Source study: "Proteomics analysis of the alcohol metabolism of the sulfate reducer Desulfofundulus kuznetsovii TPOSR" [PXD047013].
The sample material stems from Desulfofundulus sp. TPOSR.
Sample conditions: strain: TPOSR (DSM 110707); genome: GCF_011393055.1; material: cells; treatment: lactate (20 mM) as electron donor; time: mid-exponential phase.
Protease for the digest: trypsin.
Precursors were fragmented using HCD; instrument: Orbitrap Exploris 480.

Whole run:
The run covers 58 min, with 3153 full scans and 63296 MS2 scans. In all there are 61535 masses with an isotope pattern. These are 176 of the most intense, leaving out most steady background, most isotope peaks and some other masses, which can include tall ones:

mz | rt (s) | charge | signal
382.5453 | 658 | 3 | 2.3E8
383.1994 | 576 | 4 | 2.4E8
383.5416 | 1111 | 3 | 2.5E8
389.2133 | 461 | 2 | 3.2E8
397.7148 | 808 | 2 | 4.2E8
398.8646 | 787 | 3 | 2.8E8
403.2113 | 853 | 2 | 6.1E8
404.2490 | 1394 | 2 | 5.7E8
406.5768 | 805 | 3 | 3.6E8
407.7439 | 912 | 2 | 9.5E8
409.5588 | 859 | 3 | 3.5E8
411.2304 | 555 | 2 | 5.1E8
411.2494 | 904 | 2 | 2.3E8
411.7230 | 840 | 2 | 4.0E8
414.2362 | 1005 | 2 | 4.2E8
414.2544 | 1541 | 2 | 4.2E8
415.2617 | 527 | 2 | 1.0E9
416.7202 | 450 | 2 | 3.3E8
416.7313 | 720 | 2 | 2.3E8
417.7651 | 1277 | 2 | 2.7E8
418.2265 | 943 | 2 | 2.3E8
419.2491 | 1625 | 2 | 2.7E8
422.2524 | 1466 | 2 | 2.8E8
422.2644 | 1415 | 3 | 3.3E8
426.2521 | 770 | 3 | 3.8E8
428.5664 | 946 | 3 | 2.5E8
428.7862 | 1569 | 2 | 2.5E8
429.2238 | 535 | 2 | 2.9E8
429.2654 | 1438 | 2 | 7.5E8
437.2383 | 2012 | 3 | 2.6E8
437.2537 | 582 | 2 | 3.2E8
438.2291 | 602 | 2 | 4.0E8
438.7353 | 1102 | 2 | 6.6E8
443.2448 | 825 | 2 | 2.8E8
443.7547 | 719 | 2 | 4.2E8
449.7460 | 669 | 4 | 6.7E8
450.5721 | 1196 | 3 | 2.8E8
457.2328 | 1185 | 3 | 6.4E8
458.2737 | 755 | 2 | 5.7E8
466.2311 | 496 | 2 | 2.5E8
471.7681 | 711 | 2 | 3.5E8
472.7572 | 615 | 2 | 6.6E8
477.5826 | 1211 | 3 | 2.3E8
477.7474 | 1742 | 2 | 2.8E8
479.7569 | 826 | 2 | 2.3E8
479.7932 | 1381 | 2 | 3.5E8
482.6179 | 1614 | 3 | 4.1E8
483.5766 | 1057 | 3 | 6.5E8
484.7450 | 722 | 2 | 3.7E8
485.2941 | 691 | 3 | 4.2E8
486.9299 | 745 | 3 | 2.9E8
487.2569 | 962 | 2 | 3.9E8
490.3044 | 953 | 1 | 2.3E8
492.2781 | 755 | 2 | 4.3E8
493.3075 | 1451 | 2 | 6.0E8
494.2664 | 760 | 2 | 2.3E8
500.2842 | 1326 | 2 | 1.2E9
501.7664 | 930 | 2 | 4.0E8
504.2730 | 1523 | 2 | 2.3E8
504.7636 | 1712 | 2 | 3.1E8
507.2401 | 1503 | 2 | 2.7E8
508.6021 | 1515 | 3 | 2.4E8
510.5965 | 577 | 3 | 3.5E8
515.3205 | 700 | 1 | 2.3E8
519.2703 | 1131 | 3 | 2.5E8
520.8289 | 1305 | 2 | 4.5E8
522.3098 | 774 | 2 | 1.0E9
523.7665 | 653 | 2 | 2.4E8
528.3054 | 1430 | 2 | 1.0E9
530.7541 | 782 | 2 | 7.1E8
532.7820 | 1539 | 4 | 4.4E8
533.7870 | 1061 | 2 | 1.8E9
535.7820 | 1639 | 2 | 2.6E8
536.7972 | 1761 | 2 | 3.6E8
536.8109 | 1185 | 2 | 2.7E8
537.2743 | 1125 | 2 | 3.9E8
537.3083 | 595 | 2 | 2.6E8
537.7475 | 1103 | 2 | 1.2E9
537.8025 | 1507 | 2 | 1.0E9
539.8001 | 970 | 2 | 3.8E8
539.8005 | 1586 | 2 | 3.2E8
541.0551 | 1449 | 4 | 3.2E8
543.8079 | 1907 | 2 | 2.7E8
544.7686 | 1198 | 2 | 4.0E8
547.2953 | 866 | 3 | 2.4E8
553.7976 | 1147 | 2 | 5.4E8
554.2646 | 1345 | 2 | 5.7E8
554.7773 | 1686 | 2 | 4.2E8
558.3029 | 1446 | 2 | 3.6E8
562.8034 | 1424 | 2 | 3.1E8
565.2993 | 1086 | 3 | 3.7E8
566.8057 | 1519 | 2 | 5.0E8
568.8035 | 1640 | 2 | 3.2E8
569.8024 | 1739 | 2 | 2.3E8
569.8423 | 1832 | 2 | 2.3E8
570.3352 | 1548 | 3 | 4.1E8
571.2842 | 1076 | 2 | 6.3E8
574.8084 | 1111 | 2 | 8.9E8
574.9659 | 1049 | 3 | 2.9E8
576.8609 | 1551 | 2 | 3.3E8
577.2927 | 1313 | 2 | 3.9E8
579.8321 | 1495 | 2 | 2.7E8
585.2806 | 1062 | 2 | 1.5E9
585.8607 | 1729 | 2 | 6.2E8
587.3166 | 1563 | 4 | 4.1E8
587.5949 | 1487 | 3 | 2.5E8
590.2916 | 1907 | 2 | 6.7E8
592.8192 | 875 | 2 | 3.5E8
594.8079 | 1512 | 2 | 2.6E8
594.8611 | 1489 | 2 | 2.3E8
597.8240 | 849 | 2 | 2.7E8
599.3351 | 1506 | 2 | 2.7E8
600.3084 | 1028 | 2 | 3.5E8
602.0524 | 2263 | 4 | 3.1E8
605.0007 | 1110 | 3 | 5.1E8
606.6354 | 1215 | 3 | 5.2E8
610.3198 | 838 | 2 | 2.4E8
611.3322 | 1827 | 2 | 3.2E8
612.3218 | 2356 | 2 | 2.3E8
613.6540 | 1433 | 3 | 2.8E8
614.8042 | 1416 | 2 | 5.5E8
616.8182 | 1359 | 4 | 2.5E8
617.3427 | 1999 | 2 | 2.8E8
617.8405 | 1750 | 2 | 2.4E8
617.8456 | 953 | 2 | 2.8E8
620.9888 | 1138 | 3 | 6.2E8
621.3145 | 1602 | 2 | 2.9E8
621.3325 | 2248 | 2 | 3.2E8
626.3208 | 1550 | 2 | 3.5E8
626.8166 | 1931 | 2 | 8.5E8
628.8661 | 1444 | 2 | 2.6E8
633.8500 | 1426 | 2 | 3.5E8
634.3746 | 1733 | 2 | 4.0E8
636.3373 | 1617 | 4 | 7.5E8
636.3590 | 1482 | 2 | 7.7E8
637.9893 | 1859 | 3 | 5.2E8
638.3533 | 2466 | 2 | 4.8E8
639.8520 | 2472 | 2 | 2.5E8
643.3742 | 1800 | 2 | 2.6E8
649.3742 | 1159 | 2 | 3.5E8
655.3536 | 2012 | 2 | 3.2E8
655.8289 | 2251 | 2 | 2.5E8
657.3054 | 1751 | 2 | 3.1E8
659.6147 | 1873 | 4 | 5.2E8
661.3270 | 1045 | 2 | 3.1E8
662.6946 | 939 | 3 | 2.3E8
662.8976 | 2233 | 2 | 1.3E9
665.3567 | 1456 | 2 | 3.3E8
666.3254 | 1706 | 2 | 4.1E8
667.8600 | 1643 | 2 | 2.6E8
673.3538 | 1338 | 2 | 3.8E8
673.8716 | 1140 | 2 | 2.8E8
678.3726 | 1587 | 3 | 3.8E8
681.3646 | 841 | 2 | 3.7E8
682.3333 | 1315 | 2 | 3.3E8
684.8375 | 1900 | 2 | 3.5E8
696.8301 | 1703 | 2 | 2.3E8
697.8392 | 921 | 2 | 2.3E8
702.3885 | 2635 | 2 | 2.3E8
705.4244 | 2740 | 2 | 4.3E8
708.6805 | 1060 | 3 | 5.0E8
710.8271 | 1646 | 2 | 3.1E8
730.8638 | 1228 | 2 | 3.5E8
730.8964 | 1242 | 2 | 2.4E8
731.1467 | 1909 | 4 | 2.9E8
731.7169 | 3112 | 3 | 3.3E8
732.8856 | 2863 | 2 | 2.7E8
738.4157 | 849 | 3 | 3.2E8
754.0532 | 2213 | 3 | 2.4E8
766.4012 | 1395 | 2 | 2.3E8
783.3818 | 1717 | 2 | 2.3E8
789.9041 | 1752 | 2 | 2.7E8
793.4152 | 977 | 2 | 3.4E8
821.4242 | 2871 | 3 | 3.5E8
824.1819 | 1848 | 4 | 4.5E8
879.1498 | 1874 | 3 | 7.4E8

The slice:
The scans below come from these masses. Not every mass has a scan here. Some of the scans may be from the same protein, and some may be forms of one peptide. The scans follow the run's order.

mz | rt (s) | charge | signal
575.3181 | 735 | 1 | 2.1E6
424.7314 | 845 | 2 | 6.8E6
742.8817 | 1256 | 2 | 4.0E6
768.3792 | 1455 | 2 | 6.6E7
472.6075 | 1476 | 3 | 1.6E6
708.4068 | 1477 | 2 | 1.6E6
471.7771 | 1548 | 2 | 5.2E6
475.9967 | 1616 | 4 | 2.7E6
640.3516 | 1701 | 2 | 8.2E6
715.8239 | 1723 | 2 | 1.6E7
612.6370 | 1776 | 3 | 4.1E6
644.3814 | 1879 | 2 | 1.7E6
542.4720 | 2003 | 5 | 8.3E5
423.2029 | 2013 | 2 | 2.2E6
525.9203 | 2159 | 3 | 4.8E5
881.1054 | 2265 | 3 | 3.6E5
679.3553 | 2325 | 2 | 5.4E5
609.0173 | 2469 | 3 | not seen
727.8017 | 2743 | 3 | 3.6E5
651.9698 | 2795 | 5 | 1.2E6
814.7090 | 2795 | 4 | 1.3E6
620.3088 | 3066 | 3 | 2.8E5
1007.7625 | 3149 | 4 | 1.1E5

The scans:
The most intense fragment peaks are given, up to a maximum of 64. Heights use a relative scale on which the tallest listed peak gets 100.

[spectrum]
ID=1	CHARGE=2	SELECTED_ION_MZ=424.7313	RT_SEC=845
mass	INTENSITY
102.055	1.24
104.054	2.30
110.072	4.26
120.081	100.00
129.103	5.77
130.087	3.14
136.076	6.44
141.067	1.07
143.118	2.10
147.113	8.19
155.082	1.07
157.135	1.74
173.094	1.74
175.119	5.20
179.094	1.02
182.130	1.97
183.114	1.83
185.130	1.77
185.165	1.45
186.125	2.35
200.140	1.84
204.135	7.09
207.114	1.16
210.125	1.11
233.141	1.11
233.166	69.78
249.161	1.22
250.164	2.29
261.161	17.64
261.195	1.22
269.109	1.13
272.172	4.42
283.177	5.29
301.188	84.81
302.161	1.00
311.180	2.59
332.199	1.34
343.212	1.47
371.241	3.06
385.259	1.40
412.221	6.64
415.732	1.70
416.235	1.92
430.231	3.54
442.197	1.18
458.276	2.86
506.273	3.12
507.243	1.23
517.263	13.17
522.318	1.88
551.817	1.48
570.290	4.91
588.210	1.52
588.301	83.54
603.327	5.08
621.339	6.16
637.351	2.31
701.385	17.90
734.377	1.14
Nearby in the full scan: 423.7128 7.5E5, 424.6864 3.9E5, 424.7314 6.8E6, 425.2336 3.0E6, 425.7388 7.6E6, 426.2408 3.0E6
Likeliest peptide: FLASEPGK
Certainty: firm
Source protein: Stage 0 sporulation protein A homolog (SAMN02745219_00660, A0A1M6CG43, Desulfofundulus thermosubterraneus)
Assignments: 147.113 is y1, 204.135 is y2, 301.188 is y3, 430.231 is y4, 517.263 is y5, 588.301 is y6, 701.385 is y7, 261.161 is b2, 332.199 is b3, 129.103 is y1-H2O, 130.087 is y1-NH3, 186.125 is y2-H2O, 283.177 is y3-H2O, 412.221 is y4-H2O, 570.290 is y6-H2O, 233.166 is a2, 155.082 is int(PG), 157.135 is int(LA-CO), 185.130 is int(LA), 102.055 is Imm-E, 120.081 is Imm-F

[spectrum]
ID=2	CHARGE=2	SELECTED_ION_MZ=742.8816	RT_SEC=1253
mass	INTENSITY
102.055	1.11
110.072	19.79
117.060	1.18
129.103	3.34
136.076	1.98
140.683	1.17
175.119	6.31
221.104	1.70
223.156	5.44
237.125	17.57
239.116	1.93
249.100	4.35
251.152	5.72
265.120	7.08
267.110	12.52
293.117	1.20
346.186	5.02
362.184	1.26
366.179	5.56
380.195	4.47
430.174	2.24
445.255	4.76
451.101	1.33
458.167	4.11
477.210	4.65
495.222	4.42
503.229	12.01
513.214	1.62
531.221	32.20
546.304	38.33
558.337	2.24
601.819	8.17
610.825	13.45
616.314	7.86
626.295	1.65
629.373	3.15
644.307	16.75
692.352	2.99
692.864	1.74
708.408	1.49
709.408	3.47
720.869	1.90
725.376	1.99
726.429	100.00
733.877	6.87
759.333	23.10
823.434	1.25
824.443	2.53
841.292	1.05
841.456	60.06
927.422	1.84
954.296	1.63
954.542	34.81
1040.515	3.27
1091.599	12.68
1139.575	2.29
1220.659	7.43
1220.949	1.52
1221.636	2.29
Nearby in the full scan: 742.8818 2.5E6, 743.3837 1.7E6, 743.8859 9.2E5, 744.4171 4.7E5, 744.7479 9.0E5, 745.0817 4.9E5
Likeliest peptide: TYEHIDPALVGNR
Certainty: firm
Source protein: Citramalate synthase (SAMN02745219_01096, A0A1M6E4K7, Desulfofundulus thermosubterraneus)
Assignments: 175.119 is y1, 346.186 is y3, 445.255 is y4, 558.337 is y5, 629.373 is y6, 726.429 is y7, 841.456 is y8, 954.542 is y9, 1091.599 is y10, 546.304 is y10^2+, 610.825 is y11^2+, 692.352 is y12^2+, 265.120 is b2, 531.221 is b4, 644.307 is b5, 759.333 is b6, 927.422 is b8, 1040.515 is b9, 1139.575 is b10, 709.408 is y7-NH3, 601.819 is y11-H2O^2+, 513.214 is b4-H2O, 626.295 is b5-H2O, 237.125 is a2, 503.229 is a4, 616.314 is a5, 733.877 is precursor-H2O^2+, 223.156 is int(HI-CO), 239.116 is int(EH-CO), 249.100 is int(EH-H2O), 251.152 is int(HI), 267.110 is int(EH), 362.184 is int(EHI-H2O), 366.179 is int(HID), 380.195 is int(EHI), 430.174 is int(YEH), 495.222 is int(EHID), 102.055 is Imm-E, 110.072 is Imm-H, 136.076 is Imm-Y

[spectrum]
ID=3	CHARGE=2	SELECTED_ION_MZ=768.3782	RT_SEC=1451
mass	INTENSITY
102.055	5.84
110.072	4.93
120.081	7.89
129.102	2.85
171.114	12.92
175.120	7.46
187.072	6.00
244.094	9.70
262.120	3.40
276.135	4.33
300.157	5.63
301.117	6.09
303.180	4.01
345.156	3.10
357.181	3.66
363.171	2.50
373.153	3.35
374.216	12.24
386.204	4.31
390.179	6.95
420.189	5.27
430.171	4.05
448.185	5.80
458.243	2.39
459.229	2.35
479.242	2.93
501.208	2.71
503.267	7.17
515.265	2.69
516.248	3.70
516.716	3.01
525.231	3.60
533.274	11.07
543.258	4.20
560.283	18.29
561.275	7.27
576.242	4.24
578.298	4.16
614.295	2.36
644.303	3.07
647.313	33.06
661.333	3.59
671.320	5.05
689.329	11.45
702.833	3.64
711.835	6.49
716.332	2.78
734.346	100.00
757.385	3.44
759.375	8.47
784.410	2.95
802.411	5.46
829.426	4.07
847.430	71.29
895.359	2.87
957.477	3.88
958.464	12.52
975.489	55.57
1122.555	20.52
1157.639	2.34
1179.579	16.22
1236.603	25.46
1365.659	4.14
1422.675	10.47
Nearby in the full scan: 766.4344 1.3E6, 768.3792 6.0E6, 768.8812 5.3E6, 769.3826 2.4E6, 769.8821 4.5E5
Likeliest peptide: unknown

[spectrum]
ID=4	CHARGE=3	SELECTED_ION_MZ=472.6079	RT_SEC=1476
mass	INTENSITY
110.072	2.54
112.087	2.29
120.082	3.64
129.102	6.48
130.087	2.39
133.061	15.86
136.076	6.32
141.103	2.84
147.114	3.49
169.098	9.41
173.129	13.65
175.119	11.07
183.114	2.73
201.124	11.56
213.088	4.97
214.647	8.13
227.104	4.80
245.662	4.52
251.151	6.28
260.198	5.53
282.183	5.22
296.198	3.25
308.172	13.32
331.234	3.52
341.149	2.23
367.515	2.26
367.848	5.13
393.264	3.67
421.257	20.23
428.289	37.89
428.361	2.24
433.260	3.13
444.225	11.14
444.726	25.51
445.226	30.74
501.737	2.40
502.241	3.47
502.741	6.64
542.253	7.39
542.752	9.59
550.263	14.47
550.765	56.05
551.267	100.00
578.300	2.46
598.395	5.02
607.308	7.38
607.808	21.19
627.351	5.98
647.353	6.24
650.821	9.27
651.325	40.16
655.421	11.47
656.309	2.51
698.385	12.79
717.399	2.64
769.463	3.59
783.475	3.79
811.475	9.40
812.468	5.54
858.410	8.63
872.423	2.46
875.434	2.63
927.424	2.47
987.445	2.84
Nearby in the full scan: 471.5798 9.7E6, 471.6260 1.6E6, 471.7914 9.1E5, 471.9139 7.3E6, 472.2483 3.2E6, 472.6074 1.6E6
Likeliest peptide: LHGIPENGGIPALK
Certainty: firm
Source protein: Cytosolic protein (GFC01_06780, A0A6N7IPJ2, Desulfofundulus thermobenzoicus)
Assignments: 147.114 is y1, 260.198 is y2, 331.234 is y3, 428.289 is y4, 214.647 is y4^2+, 598.395 is y6, 655.421 is y7, 769.463 is y8, 251.151 is b2, 308.172 is b3, 421.257 is b4, 647.353 is b6, 875.434 is b9, 129.102 is y1-H2O, 130.087 is y1-NH3, 858.410 is b9-NH3, 393.264 is a4, 282.183 is int(IPA), 341.149 is int(PEN), 110.072 is Imm-H

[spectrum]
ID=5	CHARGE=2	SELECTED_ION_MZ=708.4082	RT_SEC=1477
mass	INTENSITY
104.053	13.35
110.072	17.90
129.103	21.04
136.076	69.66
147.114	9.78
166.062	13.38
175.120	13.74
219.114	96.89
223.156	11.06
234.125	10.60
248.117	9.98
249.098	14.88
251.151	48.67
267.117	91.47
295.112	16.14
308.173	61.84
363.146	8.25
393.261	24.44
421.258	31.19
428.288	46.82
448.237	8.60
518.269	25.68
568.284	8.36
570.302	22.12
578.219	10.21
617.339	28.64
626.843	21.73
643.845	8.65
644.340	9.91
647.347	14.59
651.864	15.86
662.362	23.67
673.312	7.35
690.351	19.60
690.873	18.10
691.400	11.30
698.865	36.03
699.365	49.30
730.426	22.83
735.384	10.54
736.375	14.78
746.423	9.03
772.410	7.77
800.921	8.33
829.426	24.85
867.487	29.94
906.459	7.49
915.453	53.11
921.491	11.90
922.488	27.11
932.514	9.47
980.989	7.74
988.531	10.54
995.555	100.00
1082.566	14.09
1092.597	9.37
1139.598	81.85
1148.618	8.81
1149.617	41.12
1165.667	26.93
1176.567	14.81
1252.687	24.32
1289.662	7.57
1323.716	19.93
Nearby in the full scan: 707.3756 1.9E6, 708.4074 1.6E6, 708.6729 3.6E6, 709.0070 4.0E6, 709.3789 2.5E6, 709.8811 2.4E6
The same neutral mass as scan 4, in a different charge state and at about the same time. Shared peaks include that scan's b2, b3, b4, y1 and y4.
Likeliest peptide: LHGIPENGGIPALK
Certainty: firm
Source protein: Cytosolic protein (GFC01_06780, A0A6N7IPJ2, Desulfofundulus thermobenzoicus)
Assignments: 147.114 is y1, 428.288 is y4, 995.555 is y10, 1165.667 is y12, 651.864 is y13^2+, 251.151 is b2, 308.173 is b3, 421.258 is b4, 988.531 is b10, 129.103 is y1-H2O, 1139.598 is b12-NH3, 570.302 is b12-NH3^2+, 626.843 is b13-NH3^2+, 223.156 is a2, 393.261 is a4, 110.072 is Imm-H

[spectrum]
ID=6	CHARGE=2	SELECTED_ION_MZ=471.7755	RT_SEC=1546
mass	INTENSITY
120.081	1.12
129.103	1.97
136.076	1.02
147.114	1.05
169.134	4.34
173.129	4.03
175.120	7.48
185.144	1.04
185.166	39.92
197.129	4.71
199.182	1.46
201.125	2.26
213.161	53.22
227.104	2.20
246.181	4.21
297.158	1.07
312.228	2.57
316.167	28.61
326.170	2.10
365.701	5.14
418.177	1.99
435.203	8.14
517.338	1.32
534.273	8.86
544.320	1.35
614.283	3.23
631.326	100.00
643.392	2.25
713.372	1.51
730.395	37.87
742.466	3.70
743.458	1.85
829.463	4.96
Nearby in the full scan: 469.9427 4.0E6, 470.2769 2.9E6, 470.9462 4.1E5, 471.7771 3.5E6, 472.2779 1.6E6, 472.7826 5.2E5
Likeliest peptide: LVVPVMER
Certainty: good
Source protein: NADH dehydrogenase (SAMN02745219_00192, A0A1M6ALH5, Desulfofundulus thermosubterraneus)
Assignments: 175.120 is y1, 435.203 is y3, 534.273 is y4, 631.326 is y5, 316.167 is y5^2+, 730.395 is y6, 365.701 is y6^2+, 829.463 is y7, 213.161 is b2, 312.228 is b3, 418.177 is y3-NH3, 713.372 is y6-NH3, 185.166 is a2, 169.134 is int(VP-CO), 197.129 is int(VP)

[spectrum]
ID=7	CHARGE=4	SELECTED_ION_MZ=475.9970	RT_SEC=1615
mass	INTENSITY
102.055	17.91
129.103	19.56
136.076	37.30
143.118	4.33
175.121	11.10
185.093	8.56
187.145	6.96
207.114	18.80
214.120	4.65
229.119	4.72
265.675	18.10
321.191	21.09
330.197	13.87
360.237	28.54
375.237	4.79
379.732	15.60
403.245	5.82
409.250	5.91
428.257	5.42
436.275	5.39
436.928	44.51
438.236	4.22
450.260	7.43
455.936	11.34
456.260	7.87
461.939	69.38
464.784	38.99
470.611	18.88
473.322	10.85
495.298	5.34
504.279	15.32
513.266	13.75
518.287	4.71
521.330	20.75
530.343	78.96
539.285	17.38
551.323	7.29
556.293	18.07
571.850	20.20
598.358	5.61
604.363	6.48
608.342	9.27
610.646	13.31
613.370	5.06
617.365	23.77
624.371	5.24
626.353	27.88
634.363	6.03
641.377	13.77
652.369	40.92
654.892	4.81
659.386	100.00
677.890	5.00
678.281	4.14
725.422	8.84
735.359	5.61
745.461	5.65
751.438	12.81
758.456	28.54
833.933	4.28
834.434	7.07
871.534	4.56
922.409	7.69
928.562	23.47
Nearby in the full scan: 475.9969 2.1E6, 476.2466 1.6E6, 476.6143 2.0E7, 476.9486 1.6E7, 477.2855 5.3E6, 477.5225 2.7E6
Likeliest peptide: AYDNYREPFKLESLR
Certainty: good
Source protein: Citramalate synthase (SAMN02745219_01096, A0A1M6E4K7, Desulfofundulus thermosubterraneus)
Assignments: 175.121 is y1, 375.237 is y3, 504.279 is y4, 617.365 is y5, 745.461 is y6, 495.298 is y8^2+, 833.933 is y13^2+, 556.293 is y13^3+, 610.646 is y14^3+, 207.114 is a2, 102.055 is Imm-E, 136.076 is Imm-Y, 834.434 is y13^2+ iso1

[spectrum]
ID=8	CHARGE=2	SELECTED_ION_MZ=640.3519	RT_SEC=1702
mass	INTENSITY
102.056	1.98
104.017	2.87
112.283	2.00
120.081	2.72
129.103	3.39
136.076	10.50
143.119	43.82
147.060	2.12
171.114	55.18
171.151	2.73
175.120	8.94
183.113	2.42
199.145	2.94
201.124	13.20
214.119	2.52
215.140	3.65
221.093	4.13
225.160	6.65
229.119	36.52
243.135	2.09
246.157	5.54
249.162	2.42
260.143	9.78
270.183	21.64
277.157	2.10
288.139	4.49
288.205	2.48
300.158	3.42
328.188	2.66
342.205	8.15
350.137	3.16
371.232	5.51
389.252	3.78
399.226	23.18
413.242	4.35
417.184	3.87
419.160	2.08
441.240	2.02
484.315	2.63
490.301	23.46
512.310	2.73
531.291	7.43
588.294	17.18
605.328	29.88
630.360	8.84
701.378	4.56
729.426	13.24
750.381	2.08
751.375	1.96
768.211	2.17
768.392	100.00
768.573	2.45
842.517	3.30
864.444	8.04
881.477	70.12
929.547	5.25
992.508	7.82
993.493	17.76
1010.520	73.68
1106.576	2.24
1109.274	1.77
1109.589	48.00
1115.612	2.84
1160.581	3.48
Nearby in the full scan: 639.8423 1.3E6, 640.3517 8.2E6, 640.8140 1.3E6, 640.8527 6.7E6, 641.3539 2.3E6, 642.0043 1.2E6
Likeliest peptide: AVVEIYDTTLR
Certainty: firm
Source protein: Citramalate synthase (SAMN02745219_01096, A0A1M6E4K7, Desulfofundulus thermosubterraneus)
Assignments: 175.120 is y1, 288.205 is y2, 389.252 is y3, 490.301 is y4, 605.328 is y5, 768.392 is y6, 881.477 is y7, 441.240 is y7^2+, 1010.520 is y8, 1109.589 is y9, 171.114 is b2, 270.183 is b3, 399.226 is b4, 512.310 is b5, 750.381 is y6-H2O, 864.444 is y7-NH3, 993.493 is y8-NH3, 143.119 is a2, 371.232 is a4, 484.315 is a5, 171.151 is int(VV-CO), 199.145 is int(VV), 201.124 is int(VE-CO), 215.140 is int(TL), 229.119 is int(VE), 243.135 is int(EI), 249.162 is int(IY-CO), 277.157 is int(IY), 328.188 is int(VVE), 342.205 is int(VEI), 102.056 is Imm-E, 136.076 is Imm-Y
Probable co-eluting peptide: YGESIVVGIDAR [z=2] - 221.093 is b2, 246.157 is y2, 350.137 is b3, 531.291 is y5, 630.360 is y6, 729.426 is y7, 842.517 is y8, 929.547 is y9, 1115.612 is y11

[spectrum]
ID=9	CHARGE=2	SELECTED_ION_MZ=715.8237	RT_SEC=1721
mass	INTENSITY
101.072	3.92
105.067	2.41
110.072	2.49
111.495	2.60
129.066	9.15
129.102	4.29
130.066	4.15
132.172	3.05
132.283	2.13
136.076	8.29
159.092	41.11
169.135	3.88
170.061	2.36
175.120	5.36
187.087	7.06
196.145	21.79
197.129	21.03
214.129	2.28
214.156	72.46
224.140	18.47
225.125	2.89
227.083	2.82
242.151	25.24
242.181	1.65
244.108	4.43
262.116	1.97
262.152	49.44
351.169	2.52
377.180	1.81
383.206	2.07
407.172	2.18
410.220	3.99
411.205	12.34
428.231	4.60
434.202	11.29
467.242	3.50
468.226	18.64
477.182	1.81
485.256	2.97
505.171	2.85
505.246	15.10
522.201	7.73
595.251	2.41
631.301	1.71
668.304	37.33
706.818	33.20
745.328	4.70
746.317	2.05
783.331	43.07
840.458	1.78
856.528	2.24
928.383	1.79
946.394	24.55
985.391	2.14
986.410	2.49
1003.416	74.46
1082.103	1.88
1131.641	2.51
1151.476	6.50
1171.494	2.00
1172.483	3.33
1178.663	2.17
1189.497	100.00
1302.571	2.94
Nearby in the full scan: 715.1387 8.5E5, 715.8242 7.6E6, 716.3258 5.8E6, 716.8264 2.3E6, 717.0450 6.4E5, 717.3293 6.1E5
Likeliest peptide: QIWGYDYAGDSR
Certainty: firm
Source protein: Stage 0 sporulation protein A homolog (SAMN02745219_00660, A0A1M6CG43, Desulfofundulus thermosubterraneus)
Assignments: 175.120 is y1, 262.152 is y2, 377.180 is y3, 434.202 is y4, 668.304 is y6, 783.331 is y7, 946.394 is y8, 1003.416 is y9, 1189.497 is y10, 595.251 is y10^2+, 1302.571 is y11, 242.151 is b2, 428.231 is b3, 485.256 is b4, 928.383 is y8-H2O, 1171.494 is y10-H2O, 224.140 is b2-H2O, 225.125 is b2-NH3, 410.220 is b3-H2O, 411.205 is b3-NH3, 467.242 is b4-H2O, 468.226 is b4-NH3, 745.328 is b6-H2O, 746.317 is b6-NH3, 1151.476 is b10-H2O, 101.072 is a1, 214.156 is a2, 706.818 is precursor-H2O^2+, 129.066 is int(AG), 244.108 is int(WG), 407.172 is int(WGY), 522.201 is int(WGYD), 136.076 is Imm-Y, 159.092 is Imm-W

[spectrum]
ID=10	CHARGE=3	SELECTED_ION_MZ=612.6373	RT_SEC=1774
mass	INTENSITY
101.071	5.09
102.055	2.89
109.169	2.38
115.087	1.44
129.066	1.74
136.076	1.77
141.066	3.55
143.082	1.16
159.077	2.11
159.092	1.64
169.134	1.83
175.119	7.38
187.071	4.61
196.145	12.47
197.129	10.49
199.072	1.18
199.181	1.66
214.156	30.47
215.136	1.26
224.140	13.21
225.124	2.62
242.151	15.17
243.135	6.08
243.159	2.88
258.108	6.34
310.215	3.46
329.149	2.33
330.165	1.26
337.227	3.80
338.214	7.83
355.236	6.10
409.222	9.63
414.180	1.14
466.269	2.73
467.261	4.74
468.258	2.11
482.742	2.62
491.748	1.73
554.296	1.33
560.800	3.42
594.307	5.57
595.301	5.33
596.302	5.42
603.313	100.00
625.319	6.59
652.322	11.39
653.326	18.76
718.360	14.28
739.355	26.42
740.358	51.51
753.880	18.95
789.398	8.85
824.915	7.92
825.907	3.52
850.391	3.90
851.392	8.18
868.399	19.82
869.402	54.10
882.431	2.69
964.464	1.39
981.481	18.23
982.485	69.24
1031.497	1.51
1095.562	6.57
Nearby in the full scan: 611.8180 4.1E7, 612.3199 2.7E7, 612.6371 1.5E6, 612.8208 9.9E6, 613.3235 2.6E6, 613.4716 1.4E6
Likeliest peptide: ADAAAWEQFTVNEARR with an M+1 precursor
Certainty: good
Source protein: Cytosolic protein (GFC01_06780, A0A6N7IPJ2, Desulfofundulus thermobenzoicus)
Assignments: 175.119 is y1, 560.800 is y9^2+, 625.319 is y10^2+, 718.360 is y11^2+, 753.880 is y12^2+, 789.398 is y13^2+, 824.915 is y14^2+, 882.431 is y15^2+, 187.071 is b2, 258.108 is b3, 329.149 is b4, 159.077 is a2, 101.071 is Imm-Q, 102.055 is Imm-E, 159.092 is Imm-W

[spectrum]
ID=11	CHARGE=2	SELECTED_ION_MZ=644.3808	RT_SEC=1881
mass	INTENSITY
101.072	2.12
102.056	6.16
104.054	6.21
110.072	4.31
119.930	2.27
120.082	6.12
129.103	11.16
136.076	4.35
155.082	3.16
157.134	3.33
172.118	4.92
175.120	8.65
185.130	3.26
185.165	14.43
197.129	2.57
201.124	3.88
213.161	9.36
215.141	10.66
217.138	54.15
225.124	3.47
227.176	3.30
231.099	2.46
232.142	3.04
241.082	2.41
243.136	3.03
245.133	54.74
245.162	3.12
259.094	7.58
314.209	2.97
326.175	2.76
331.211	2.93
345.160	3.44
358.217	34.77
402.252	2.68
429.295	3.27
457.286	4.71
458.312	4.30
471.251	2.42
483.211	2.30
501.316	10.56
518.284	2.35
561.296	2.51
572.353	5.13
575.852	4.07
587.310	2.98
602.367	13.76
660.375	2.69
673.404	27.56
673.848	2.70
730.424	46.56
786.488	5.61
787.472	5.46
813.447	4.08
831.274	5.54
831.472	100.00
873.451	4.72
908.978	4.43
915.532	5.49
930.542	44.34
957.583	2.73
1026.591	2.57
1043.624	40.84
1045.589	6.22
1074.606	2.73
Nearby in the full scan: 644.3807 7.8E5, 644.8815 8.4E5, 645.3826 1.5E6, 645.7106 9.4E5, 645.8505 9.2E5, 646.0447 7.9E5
Likeliest peptide: MILVTGATGLVGR
Certainty: firm
Source protein: NADH dehydrogenase (SAMN02745219_00192, A0A1M6ALH5, Desulfofundulus thermosubterraneus)
Assignments: 175.120 is y1, 232.142 is y2, 331.211 is y3, 501.316 is y5, 602.367 is y6, 673.404 is y7, 730.424 is y8, 831.472 is y9, 930.542 is y10, 1043.624 is y11, 245.133 is b2, 358.217 is b3, 457.286 is b4, 1026.591 is y11-NH3, 217.138 is a2, 429.295 is a4, 185.165 is int(LV-CO), 201.124 is int(VT), 213.161 is int(LV), 227.176 is int(IL), 314.209 is int(LVT), 104.054 is Imm-M

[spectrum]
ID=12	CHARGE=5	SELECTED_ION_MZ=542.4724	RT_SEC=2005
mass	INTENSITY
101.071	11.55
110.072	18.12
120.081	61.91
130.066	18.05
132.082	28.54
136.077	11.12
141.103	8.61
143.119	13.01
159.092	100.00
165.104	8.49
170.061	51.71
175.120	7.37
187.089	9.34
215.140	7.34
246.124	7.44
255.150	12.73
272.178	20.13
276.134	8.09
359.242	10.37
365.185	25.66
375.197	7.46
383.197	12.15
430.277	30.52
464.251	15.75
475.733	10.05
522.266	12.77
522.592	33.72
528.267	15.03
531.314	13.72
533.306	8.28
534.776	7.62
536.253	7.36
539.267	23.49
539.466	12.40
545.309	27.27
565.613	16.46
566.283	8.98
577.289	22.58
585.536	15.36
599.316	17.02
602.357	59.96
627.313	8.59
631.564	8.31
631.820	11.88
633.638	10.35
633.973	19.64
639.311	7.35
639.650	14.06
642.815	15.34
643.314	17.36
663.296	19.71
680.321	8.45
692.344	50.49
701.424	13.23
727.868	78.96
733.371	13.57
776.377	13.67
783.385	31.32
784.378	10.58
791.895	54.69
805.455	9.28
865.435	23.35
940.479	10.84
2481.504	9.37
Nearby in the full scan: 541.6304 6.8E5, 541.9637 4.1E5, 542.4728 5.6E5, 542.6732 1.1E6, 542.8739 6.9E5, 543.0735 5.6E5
Likeliest peptide: WLAHDGLWFQAVEREHGMDAAIR
Certainty: firm
Source protein: Cytosolic protein (GFC01_06780, A0A6N7IPJ2, Desulfofundulus thermobenzoicus)
Assignments: 175.120 is y1, 359.242 is y3, 430.277 is y4, 545.309 is y5, 733.371 is y7, 642.815 is y11^2+, 692.344 is y12^2+, 727.868 is y13^2+, 791.895 is y14^2+, 528.267 is y14^3+, 865.435 is y15^2+, 577.289 is y15^3+, 639.311 is y16^3+, 680.321 is b6, 783.385 is y14-NH3^2+, 272.178 is a2, 276.134 is int(FQ), 101.071 is Imm-Q, 110.072 is Imm-H, 120.081 is Imm-F, 159.092 is Imm-W, 639.650 is y16^3+ iso1, 643.314 is y11^2+ iso1

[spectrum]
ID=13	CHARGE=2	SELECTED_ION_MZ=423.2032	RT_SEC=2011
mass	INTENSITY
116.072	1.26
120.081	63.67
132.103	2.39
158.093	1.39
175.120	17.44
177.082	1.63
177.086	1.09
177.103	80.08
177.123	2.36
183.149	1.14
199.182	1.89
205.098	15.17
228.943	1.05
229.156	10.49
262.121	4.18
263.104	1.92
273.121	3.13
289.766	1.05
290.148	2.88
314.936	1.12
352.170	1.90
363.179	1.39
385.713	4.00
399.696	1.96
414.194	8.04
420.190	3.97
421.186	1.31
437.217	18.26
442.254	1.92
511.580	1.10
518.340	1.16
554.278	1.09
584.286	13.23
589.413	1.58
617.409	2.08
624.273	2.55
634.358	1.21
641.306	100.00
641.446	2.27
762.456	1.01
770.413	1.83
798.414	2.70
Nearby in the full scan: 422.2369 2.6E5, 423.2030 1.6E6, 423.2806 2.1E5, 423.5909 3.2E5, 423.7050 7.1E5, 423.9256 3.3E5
Likeliest peptide: GFGFFDR
Certainty: firm
Source protein: NADH dehydrogenase (SAMN02745219_00192, A0A1M6ALH5, Desulfofundulus thermosubterraneus)
Assignments: 175.120 is y1, 290.148 is y2, 437.217 is y3, 584.286 is y4, 641.306 is y5, 205.098 is b2, 262.121 is b3, 158.093 is y1-NH3, 273.121 is y2-NH3, 420.190 is y3-NH3, 624.273 is y5-NH3, 177.103 is a2, 414.194 is precursor-H2O^2+, 263.104 is int(FD), 352.170 is int(FGF), 120.081 is Imm-F

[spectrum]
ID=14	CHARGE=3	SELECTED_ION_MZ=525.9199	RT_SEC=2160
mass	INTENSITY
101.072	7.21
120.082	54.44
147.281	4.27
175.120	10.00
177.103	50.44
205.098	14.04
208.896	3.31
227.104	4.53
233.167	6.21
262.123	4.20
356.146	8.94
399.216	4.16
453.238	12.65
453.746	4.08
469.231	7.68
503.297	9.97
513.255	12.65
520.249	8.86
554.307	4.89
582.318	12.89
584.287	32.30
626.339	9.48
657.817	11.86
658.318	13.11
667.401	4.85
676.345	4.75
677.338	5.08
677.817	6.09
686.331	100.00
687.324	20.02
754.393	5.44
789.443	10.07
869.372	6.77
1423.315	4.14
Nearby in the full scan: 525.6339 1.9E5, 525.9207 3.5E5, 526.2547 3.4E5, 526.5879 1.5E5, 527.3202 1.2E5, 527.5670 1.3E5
Against scan 13, the neutral mass is about 730.35 Da heavier. The peaks in common include scan 13's b2, b3 and y1.
Likeliest peptide: GFGFFDRMDQSLR
Certainty: firm
Source protein: NADH dehydrogenase (SAMN02745219_00192, A0A1M6ALH5, Desulfofundulus thermosubterraneus)
Assignments: 175.120 is y1, 503.297 is y4, 453.238 is y7^2+, 584.287 is y9^2+, 657.817 is y10^2+, 686.331 is y11^2+, 205.098 is b2, 262.123 is b3, 677.817 is y11-NH3^2+, 177.103 is a2, 520.249 is precursor-NH3^3+, 101.072 is Imm-Q, 120.082 is Imm-F, 658.318 is y10^2+ iso1

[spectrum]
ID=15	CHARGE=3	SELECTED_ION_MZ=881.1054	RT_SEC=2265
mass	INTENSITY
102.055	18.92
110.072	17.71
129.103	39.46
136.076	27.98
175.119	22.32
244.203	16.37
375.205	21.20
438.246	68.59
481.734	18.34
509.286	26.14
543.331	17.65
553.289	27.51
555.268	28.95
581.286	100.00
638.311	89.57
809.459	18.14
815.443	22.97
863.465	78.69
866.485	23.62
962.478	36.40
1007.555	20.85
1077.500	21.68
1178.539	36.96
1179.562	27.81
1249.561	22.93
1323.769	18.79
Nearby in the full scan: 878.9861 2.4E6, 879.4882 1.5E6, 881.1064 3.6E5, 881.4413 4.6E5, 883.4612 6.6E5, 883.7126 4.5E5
Likeliest peptide: FNLEKEGYQVLAATDGNTAIEMAR
Certainty: good
Source protein: Stage 0 sporulation protein A homolog (SAMN02745219_00660, A0A1M6CG43, Desulfofundulus thermosubterraneus)
Assignments: 175.119 is y1, 962.478 is y9, 481.734 is y9^2+, 1077.500 is y10, 1178.539 is y11, 1249.561 is y12, 375.205 is b3, 555.268 is b9^2+, 102.055 is Imm-E, 136.076 is Imm-Y

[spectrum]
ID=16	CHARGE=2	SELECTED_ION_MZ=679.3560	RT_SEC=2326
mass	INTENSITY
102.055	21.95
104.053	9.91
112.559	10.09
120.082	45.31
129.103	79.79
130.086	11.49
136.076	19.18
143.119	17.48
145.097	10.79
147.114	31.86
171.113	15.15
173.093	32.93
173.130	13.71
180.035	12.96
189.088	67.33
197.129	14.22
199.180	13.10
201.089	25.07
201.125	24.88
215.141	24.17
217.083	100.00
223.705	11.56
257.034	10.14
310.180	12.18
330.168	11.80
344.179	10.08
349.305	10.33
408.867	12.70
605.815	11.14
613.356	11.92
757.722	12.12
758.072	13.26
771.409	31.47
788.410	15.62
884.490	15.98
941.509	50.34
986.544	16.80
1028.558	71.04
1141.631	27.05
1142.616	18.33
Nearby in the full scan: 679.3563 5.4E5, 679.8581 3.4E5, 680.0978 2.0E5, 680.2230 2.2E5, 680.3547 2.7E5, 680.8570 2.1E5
Likeliest peptide: SELSGLSNLFYK
Certainty: firm
Source protein: Citramalate synthase (SAMN02745219_01096, A0A1M6E4K7, Desulfofundulus thermosubterraneus)
Assignments: 147.114 is y1, 310.180 is y2, 771.409 is y6, 884.490 is y7, 941.509 is y8, 1028.558 is y9, 1141.631 is y10, 217.083 is b2, 330.168 is b3, 129.103 is y1-H2O, 130.086 is y1-NH3, 189.088 is a2, 143.119 is int(GL-CO), 171.113 is int(GL), 173.130 is int(LS-CO), 201.125 is int(LS), 102.055 is Imm-E, 120.082 is Imm-F, 136.076 is Imm-Y

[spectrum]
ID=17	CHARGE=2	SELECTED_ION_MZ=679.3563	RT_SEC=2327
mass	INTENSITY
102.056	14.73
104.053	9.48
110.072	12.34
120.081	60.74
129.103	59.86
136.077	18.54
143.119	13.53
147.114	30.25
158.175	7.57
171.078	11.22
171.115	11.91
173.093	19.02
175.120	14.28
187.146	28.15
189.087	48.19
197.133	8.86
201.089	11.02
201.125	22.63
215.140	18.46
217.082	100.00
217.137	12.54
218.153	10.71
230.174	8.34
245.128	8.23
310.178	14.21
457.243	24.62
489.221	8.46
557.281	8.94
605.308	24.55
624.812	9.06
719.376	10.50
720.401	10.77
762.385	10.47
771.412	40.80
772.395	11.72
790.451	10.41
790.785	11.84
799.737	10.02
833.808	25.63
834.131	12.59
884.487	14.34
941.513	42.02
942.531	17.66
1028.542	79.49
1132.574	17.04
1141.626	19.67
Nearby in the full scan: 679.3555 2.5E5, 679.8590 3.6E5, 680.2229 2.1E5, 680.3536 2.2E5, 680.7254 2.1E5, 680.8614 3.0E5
Same precursor as scan 16 and at about the same time. Shared peaks include scan 16's b2, y1, y2, y6, y7, y8, y9 and y10.
Likeliest peptide: SELSGLSNLFYK
Certainty: firm
Source protein: Citramalate synthase (SAMN02745219_01096, A0A1M6E4K7, Desulfofundulus thermosubterraneus)
Assignments: 147.114 is y1, 310.178 is y2, 457.243 is y3, 771.412 is y6, 884.487 is y7, 941.513 is y8, 1028.542 is y9, 1141.626 is y10, 217.082 is b2, 129.103 is y1-H2O, 189.087 is a2, 143.119 is int(GL-CO), 171.115 is int(GL), 201.125 is int(LS), 102.056 is Imm-E, 120.081 is Imm-F, 136.077 is Imm-Y

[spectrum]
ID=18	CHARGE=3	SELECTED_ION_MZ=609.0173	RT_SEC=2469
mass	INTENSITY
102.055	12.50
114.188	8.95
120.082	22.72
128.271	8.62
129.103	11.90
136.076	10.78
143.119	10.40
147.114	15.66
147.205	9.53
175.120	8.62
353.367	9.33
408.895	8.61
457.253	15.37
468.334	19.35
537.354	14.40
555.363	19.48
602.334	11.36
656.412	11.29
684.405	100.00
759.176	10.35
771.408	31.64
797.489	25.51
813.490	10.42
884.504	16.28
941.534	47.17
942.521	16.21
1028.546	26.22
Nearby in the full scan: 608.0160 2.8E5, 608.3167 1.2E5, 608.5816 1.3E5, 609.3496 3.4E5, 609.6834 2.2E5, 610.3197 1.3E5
Against scan 17, the neutral mass is about 467.33 Da heavier. Recurring here: scan 17's y1, y3, y6 and y9. Moved by the same mass: scan 17's b2 to 684.405 (b6 here).
Likeliest peptide: RVLVSELSGLSNLFYK
Certainty: firm
Source protein: Citramalate synthase (SAMN02745219_01096, A0A1M6E4K7, Desulfofundulus thermosubterraneus)
Assignments: 147.114 is y1, 457.253 is y3, 771.408 is y6, 1028.546 is y9, 468.334 is b4, 555.363 is b5, 684.405 is b6, 797.489 is b7, 941.534 is b9, 129.103 is y1-H2O, 537.354 is b5-H2O, 656.412 is a6, 102.055 is Imm-E, 120.082 is Imm-F, 136.076 is Imm-Y

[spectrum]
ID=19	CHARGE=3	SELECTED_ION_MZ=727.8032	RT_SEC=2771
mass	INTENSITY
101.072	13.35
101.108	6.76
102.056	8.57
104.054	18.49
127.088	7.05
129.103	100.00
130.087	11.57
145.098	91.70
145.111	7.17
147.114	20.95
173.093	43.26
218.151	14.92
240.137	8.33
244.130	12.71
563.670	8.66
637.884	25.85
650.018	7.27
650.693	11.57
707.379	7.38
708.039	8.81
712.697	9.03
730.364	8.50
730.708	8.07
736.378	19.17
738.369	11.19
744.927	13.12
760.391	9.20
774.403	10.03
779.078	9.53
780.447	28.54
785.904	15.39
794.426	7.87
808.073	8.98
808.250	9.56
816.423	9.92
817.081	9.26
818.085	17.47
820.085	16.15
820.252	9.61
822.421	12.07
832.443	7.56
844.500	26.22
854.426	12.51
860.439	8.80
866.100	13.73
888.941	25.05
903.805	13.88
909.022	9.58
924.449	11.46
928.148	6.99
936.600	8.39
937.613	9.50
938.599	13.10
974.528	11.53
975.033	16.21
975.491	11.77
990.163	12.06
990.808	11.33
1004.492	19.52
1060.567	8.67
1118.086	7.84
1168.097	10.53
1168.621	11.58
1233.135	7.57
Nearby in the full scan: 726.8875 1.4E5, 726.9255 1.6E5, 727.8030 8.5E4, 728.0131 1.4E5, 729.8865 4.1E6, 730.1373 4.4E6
Likeliest peptide: unidentified

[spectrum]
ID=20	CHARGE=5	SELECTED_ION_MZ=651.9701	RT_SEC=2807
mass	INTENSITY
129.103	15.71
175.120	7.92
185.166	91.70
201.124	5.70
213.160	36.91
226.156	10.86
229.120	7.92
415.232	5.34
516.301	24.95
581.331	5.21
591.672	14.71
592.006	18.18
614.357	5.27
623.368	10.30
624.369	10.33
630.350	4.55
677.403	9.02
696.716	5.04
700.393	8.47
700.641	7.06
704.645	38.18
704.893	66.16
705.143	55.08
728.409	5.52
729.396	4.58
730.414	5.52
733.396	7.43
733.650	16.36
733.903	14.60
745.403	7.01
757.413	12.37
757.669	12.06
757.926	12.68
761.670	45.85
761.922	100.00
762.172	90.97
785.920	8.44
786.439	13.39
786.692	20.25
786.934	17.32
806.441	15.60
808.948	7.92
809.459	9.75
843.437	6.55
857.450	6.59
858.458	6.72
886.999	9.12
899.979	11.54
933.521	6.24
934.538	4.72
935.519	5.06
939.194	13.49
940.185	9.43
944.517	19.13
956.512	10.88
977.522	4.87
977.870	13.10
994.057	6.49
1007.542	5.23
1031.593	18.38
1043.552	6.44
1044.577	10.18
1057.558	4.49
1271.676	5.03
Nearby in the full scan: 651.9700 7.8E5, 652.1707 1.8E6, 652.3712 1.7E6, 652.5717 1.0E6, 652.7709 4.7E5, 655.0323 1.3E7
Likeliest peptide: LVIDPDRFLVTVDGVKQDLTPKEFELLR
Certainty: firm
Source protein: Stage 0 sporulation protein A homolog (SAMN02745219_00660, A0A1M6CG43, Desulfofundulus thermosubterraneus)
Assignments: 175.120 is y1, 677.403 is y5, 806.441 is y6, 934.538 is y7, 1031.593 is y8, 516.301 is y8^2+, 623.368 is y10^2+, 808.948 is y13^2+, 886.999 is y15^2+, 591.672 is y15^3+, 944.517 is y16^2+, 994.057 is y17^2+, 1044.577 is y18^2+, 696.716 is y18^3+, 939.194 is y24^3+, 977.522 is y25^3+, 213.160 is b2, 809.459 is b7, 956.512 is b8, 614.357 is y10-H2O^2+, 935.519 is y16-H2O^2+, 733.396 is b13-H2O^2+, 733.903 is b13-NH3^2+, 761.922 is b14-H2O^2+, 185.166 is a2, 201.124 is int(VT), 226.156 is int(PK), 229.120 is int(ID), 728.409 is int(PDRFLV), 592.006 is y15^3+ iso1

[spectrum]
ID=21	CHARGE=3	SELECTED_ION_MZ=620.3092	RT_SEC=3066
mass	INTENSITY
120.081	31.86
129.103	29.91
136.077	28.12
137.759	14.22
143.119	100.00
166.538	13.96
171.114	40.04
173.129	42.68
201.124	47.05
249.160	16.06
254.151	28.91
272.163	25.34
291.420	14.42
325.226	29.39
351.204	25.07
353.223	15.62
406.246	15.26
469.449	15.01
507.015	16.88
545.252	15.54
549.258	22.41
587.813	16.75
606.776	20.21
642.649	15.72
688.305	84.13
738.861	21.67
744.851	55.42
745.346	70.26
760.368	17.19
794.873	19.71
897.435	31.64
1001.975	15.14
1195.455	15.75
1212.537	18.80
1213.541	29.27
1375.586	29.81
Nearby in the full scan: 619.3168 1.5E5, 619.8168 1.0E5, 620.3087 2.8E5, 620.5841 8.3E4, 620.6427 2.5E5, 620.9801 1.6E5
Likeliest peptide: GLTVIYDAEHFFDGFK
Certainty: firm
Source protein: Citramalate synthase (SAMN02745219_01096, A0A1M6E4K7, Desulfofundulus thermosubterraneus)
Assignments: 351.204 is y3, 760.368 is y6, 897.435 is y7, 549.258 is y9^2+, 1212.537 is y10, 606.776 is y10^2+, 1375.586 is y11, 688.305 is y11^2+, 744.851 is y12^2+, 171.114 is b2, 272.163 is b3, 129.103 is y1-H2O, 254.151 is b3-H2O, 353.223 is b4-H2O, 143.119 is a2, 173.129 is int(TV-CO), 201.124 is int(TV), 120.081 is Imm-F, 136.077 is Imm-Y, 745.346 is y12^2+ iso1

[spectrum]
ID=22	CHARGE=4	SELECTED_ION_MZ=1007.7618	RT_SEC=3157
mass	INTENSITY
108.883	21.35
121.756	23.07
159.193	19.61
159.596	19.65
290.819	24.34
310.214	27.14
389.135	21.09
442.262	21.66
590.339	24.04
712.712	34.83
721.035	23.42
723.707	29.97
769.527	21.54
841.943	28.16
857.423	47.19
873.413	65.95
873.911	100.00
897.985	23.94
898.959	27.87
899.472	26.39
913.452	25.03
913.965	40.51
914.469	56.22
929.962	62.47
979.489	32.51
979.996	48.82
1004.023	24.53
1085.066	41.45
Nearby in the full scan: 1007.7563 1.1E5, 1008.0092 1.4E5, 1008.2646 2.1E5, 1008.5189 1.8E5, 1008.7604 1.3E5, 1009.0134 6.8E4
Likeliest peptide: unknown

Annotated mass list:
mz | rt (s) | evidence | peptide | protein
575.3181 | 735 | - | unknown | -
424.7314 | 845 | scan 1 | FLASEPGK | Stage 0 sporulation protein A homolog (A0A1M6CG43)
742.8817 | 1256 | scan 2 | TYEHIDPALVGNR | Citramalate synthase (A0A1M6E4K7)
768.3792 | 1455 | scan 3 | unknown | -
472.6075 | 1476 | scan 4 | LHGIPENGGIPALK | Cytosolic protein (A0A6N7IPJ2)
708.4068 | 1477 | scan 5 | LHGIPENGGIPALK | Cytosolic protein (A0A6N7IPJ2)
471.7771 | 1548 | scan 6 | LVVPVMER | NADH dehydrogenase (A0A1M6ALH5)
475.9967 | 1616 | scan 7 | AYDNYREPFKLESLR | Citramalate synthase (A0A1M6E4K7)
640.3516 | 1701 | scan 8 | AVVEIYDTTLR | Citramalate synthase (A0A1M6E4K7)
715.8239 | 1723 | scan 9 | QIWGYDYAGDSR | Stage 0 sporulation protein A homolog (A0A1M6CG43)
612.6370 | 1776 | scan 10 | ADAAAWEQFTVNEARR with an M+1 precursor | Cytosolic protein (A0A6N7IPJ2)
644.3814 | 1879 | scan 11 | MILVTGATGLVGR | NADH dehydrogenase (A0A1M6ALH5)
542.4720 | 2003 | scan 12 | WLAHDGLWFQAVEREHGMDAAIR | Cytosolic protein (A0A6N7IPJ2)
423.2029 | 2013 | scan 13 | GFGFFDR | NADH dehydrogenase (A0A1M6ALH5)
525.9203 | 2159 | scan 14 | GFGFFDRMDQSLR | NADH dehydrogenase (A0A1M6ALH5)
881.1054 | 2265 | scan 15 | FNLEKEGYQVLAATDGNTAIEMAR | Stage 0 sporulation protein A homolog (A0A1M6CG43)
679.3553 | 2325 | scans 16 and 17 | SELSGLSNLFYK | Citramalate synthase (A0A1M6E4K7)
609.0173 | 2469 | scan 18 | RVLVSELSGLSNLFYK | Citramalate synthase (A0A1M6E4K7)
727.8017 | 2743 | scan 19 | unknown | -
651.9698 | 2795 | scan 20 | LVIDPDRFLVTVDGVKQDLTPKEFELLR | Stage 0 sporulation protein A homolog (A0A1M6CG43)
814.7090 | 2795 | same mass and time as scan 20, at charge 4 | LVIDPDRFLVTVDGVKQDLTPKEFELLR | Stage 0 sporulation protein A homolog (A0A1M6CG43)
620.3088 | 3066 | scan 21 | GLTVIYDAEHFFDGFK | Citramalate synthase (A0A1M6E4K7)
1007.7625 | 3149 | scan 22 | unknown | -

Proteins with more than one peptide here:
- Scans 1, 9, 15 and 20: 4 peptides of Stage 0 sporulation protein A homolog (SAMN02745219_00660, A0A1M6CG43, Desulfofundulus thermosubterraneus). These scans cover residues 19-42, 143-178 and 188-199 of its 236 residues.
- Scans 2, 7, 8, 16, 17, 18 and 21: 6 peptides of Citramalate synthase (SAMN02745219_01096, A0A1M6E4K7, Desulfofundulus thermosubterraneus). These scans cover residues 2-12, 137-152, 312-324, 326-341 and 387-401 of its 522 residues.
- Scans 4, 5, 10 and 12: 3 peptides of Cytosolic protein (GFC01_06780, A0A6N7IPJ2, Desulfofundulus thermobenzoicus). These scans cover residues 24-62 and 66-79 of its 170 residues.
- Scans 6, 11, 13 and 14: 4 peptides of NADH dehydrogenase (SAMN02745219_00192, A0A1M6ALH5, Desulfofundulus thermosubterraneus). These scans cover residues 1-13, 151-163 and 242-249 of its 294 residues.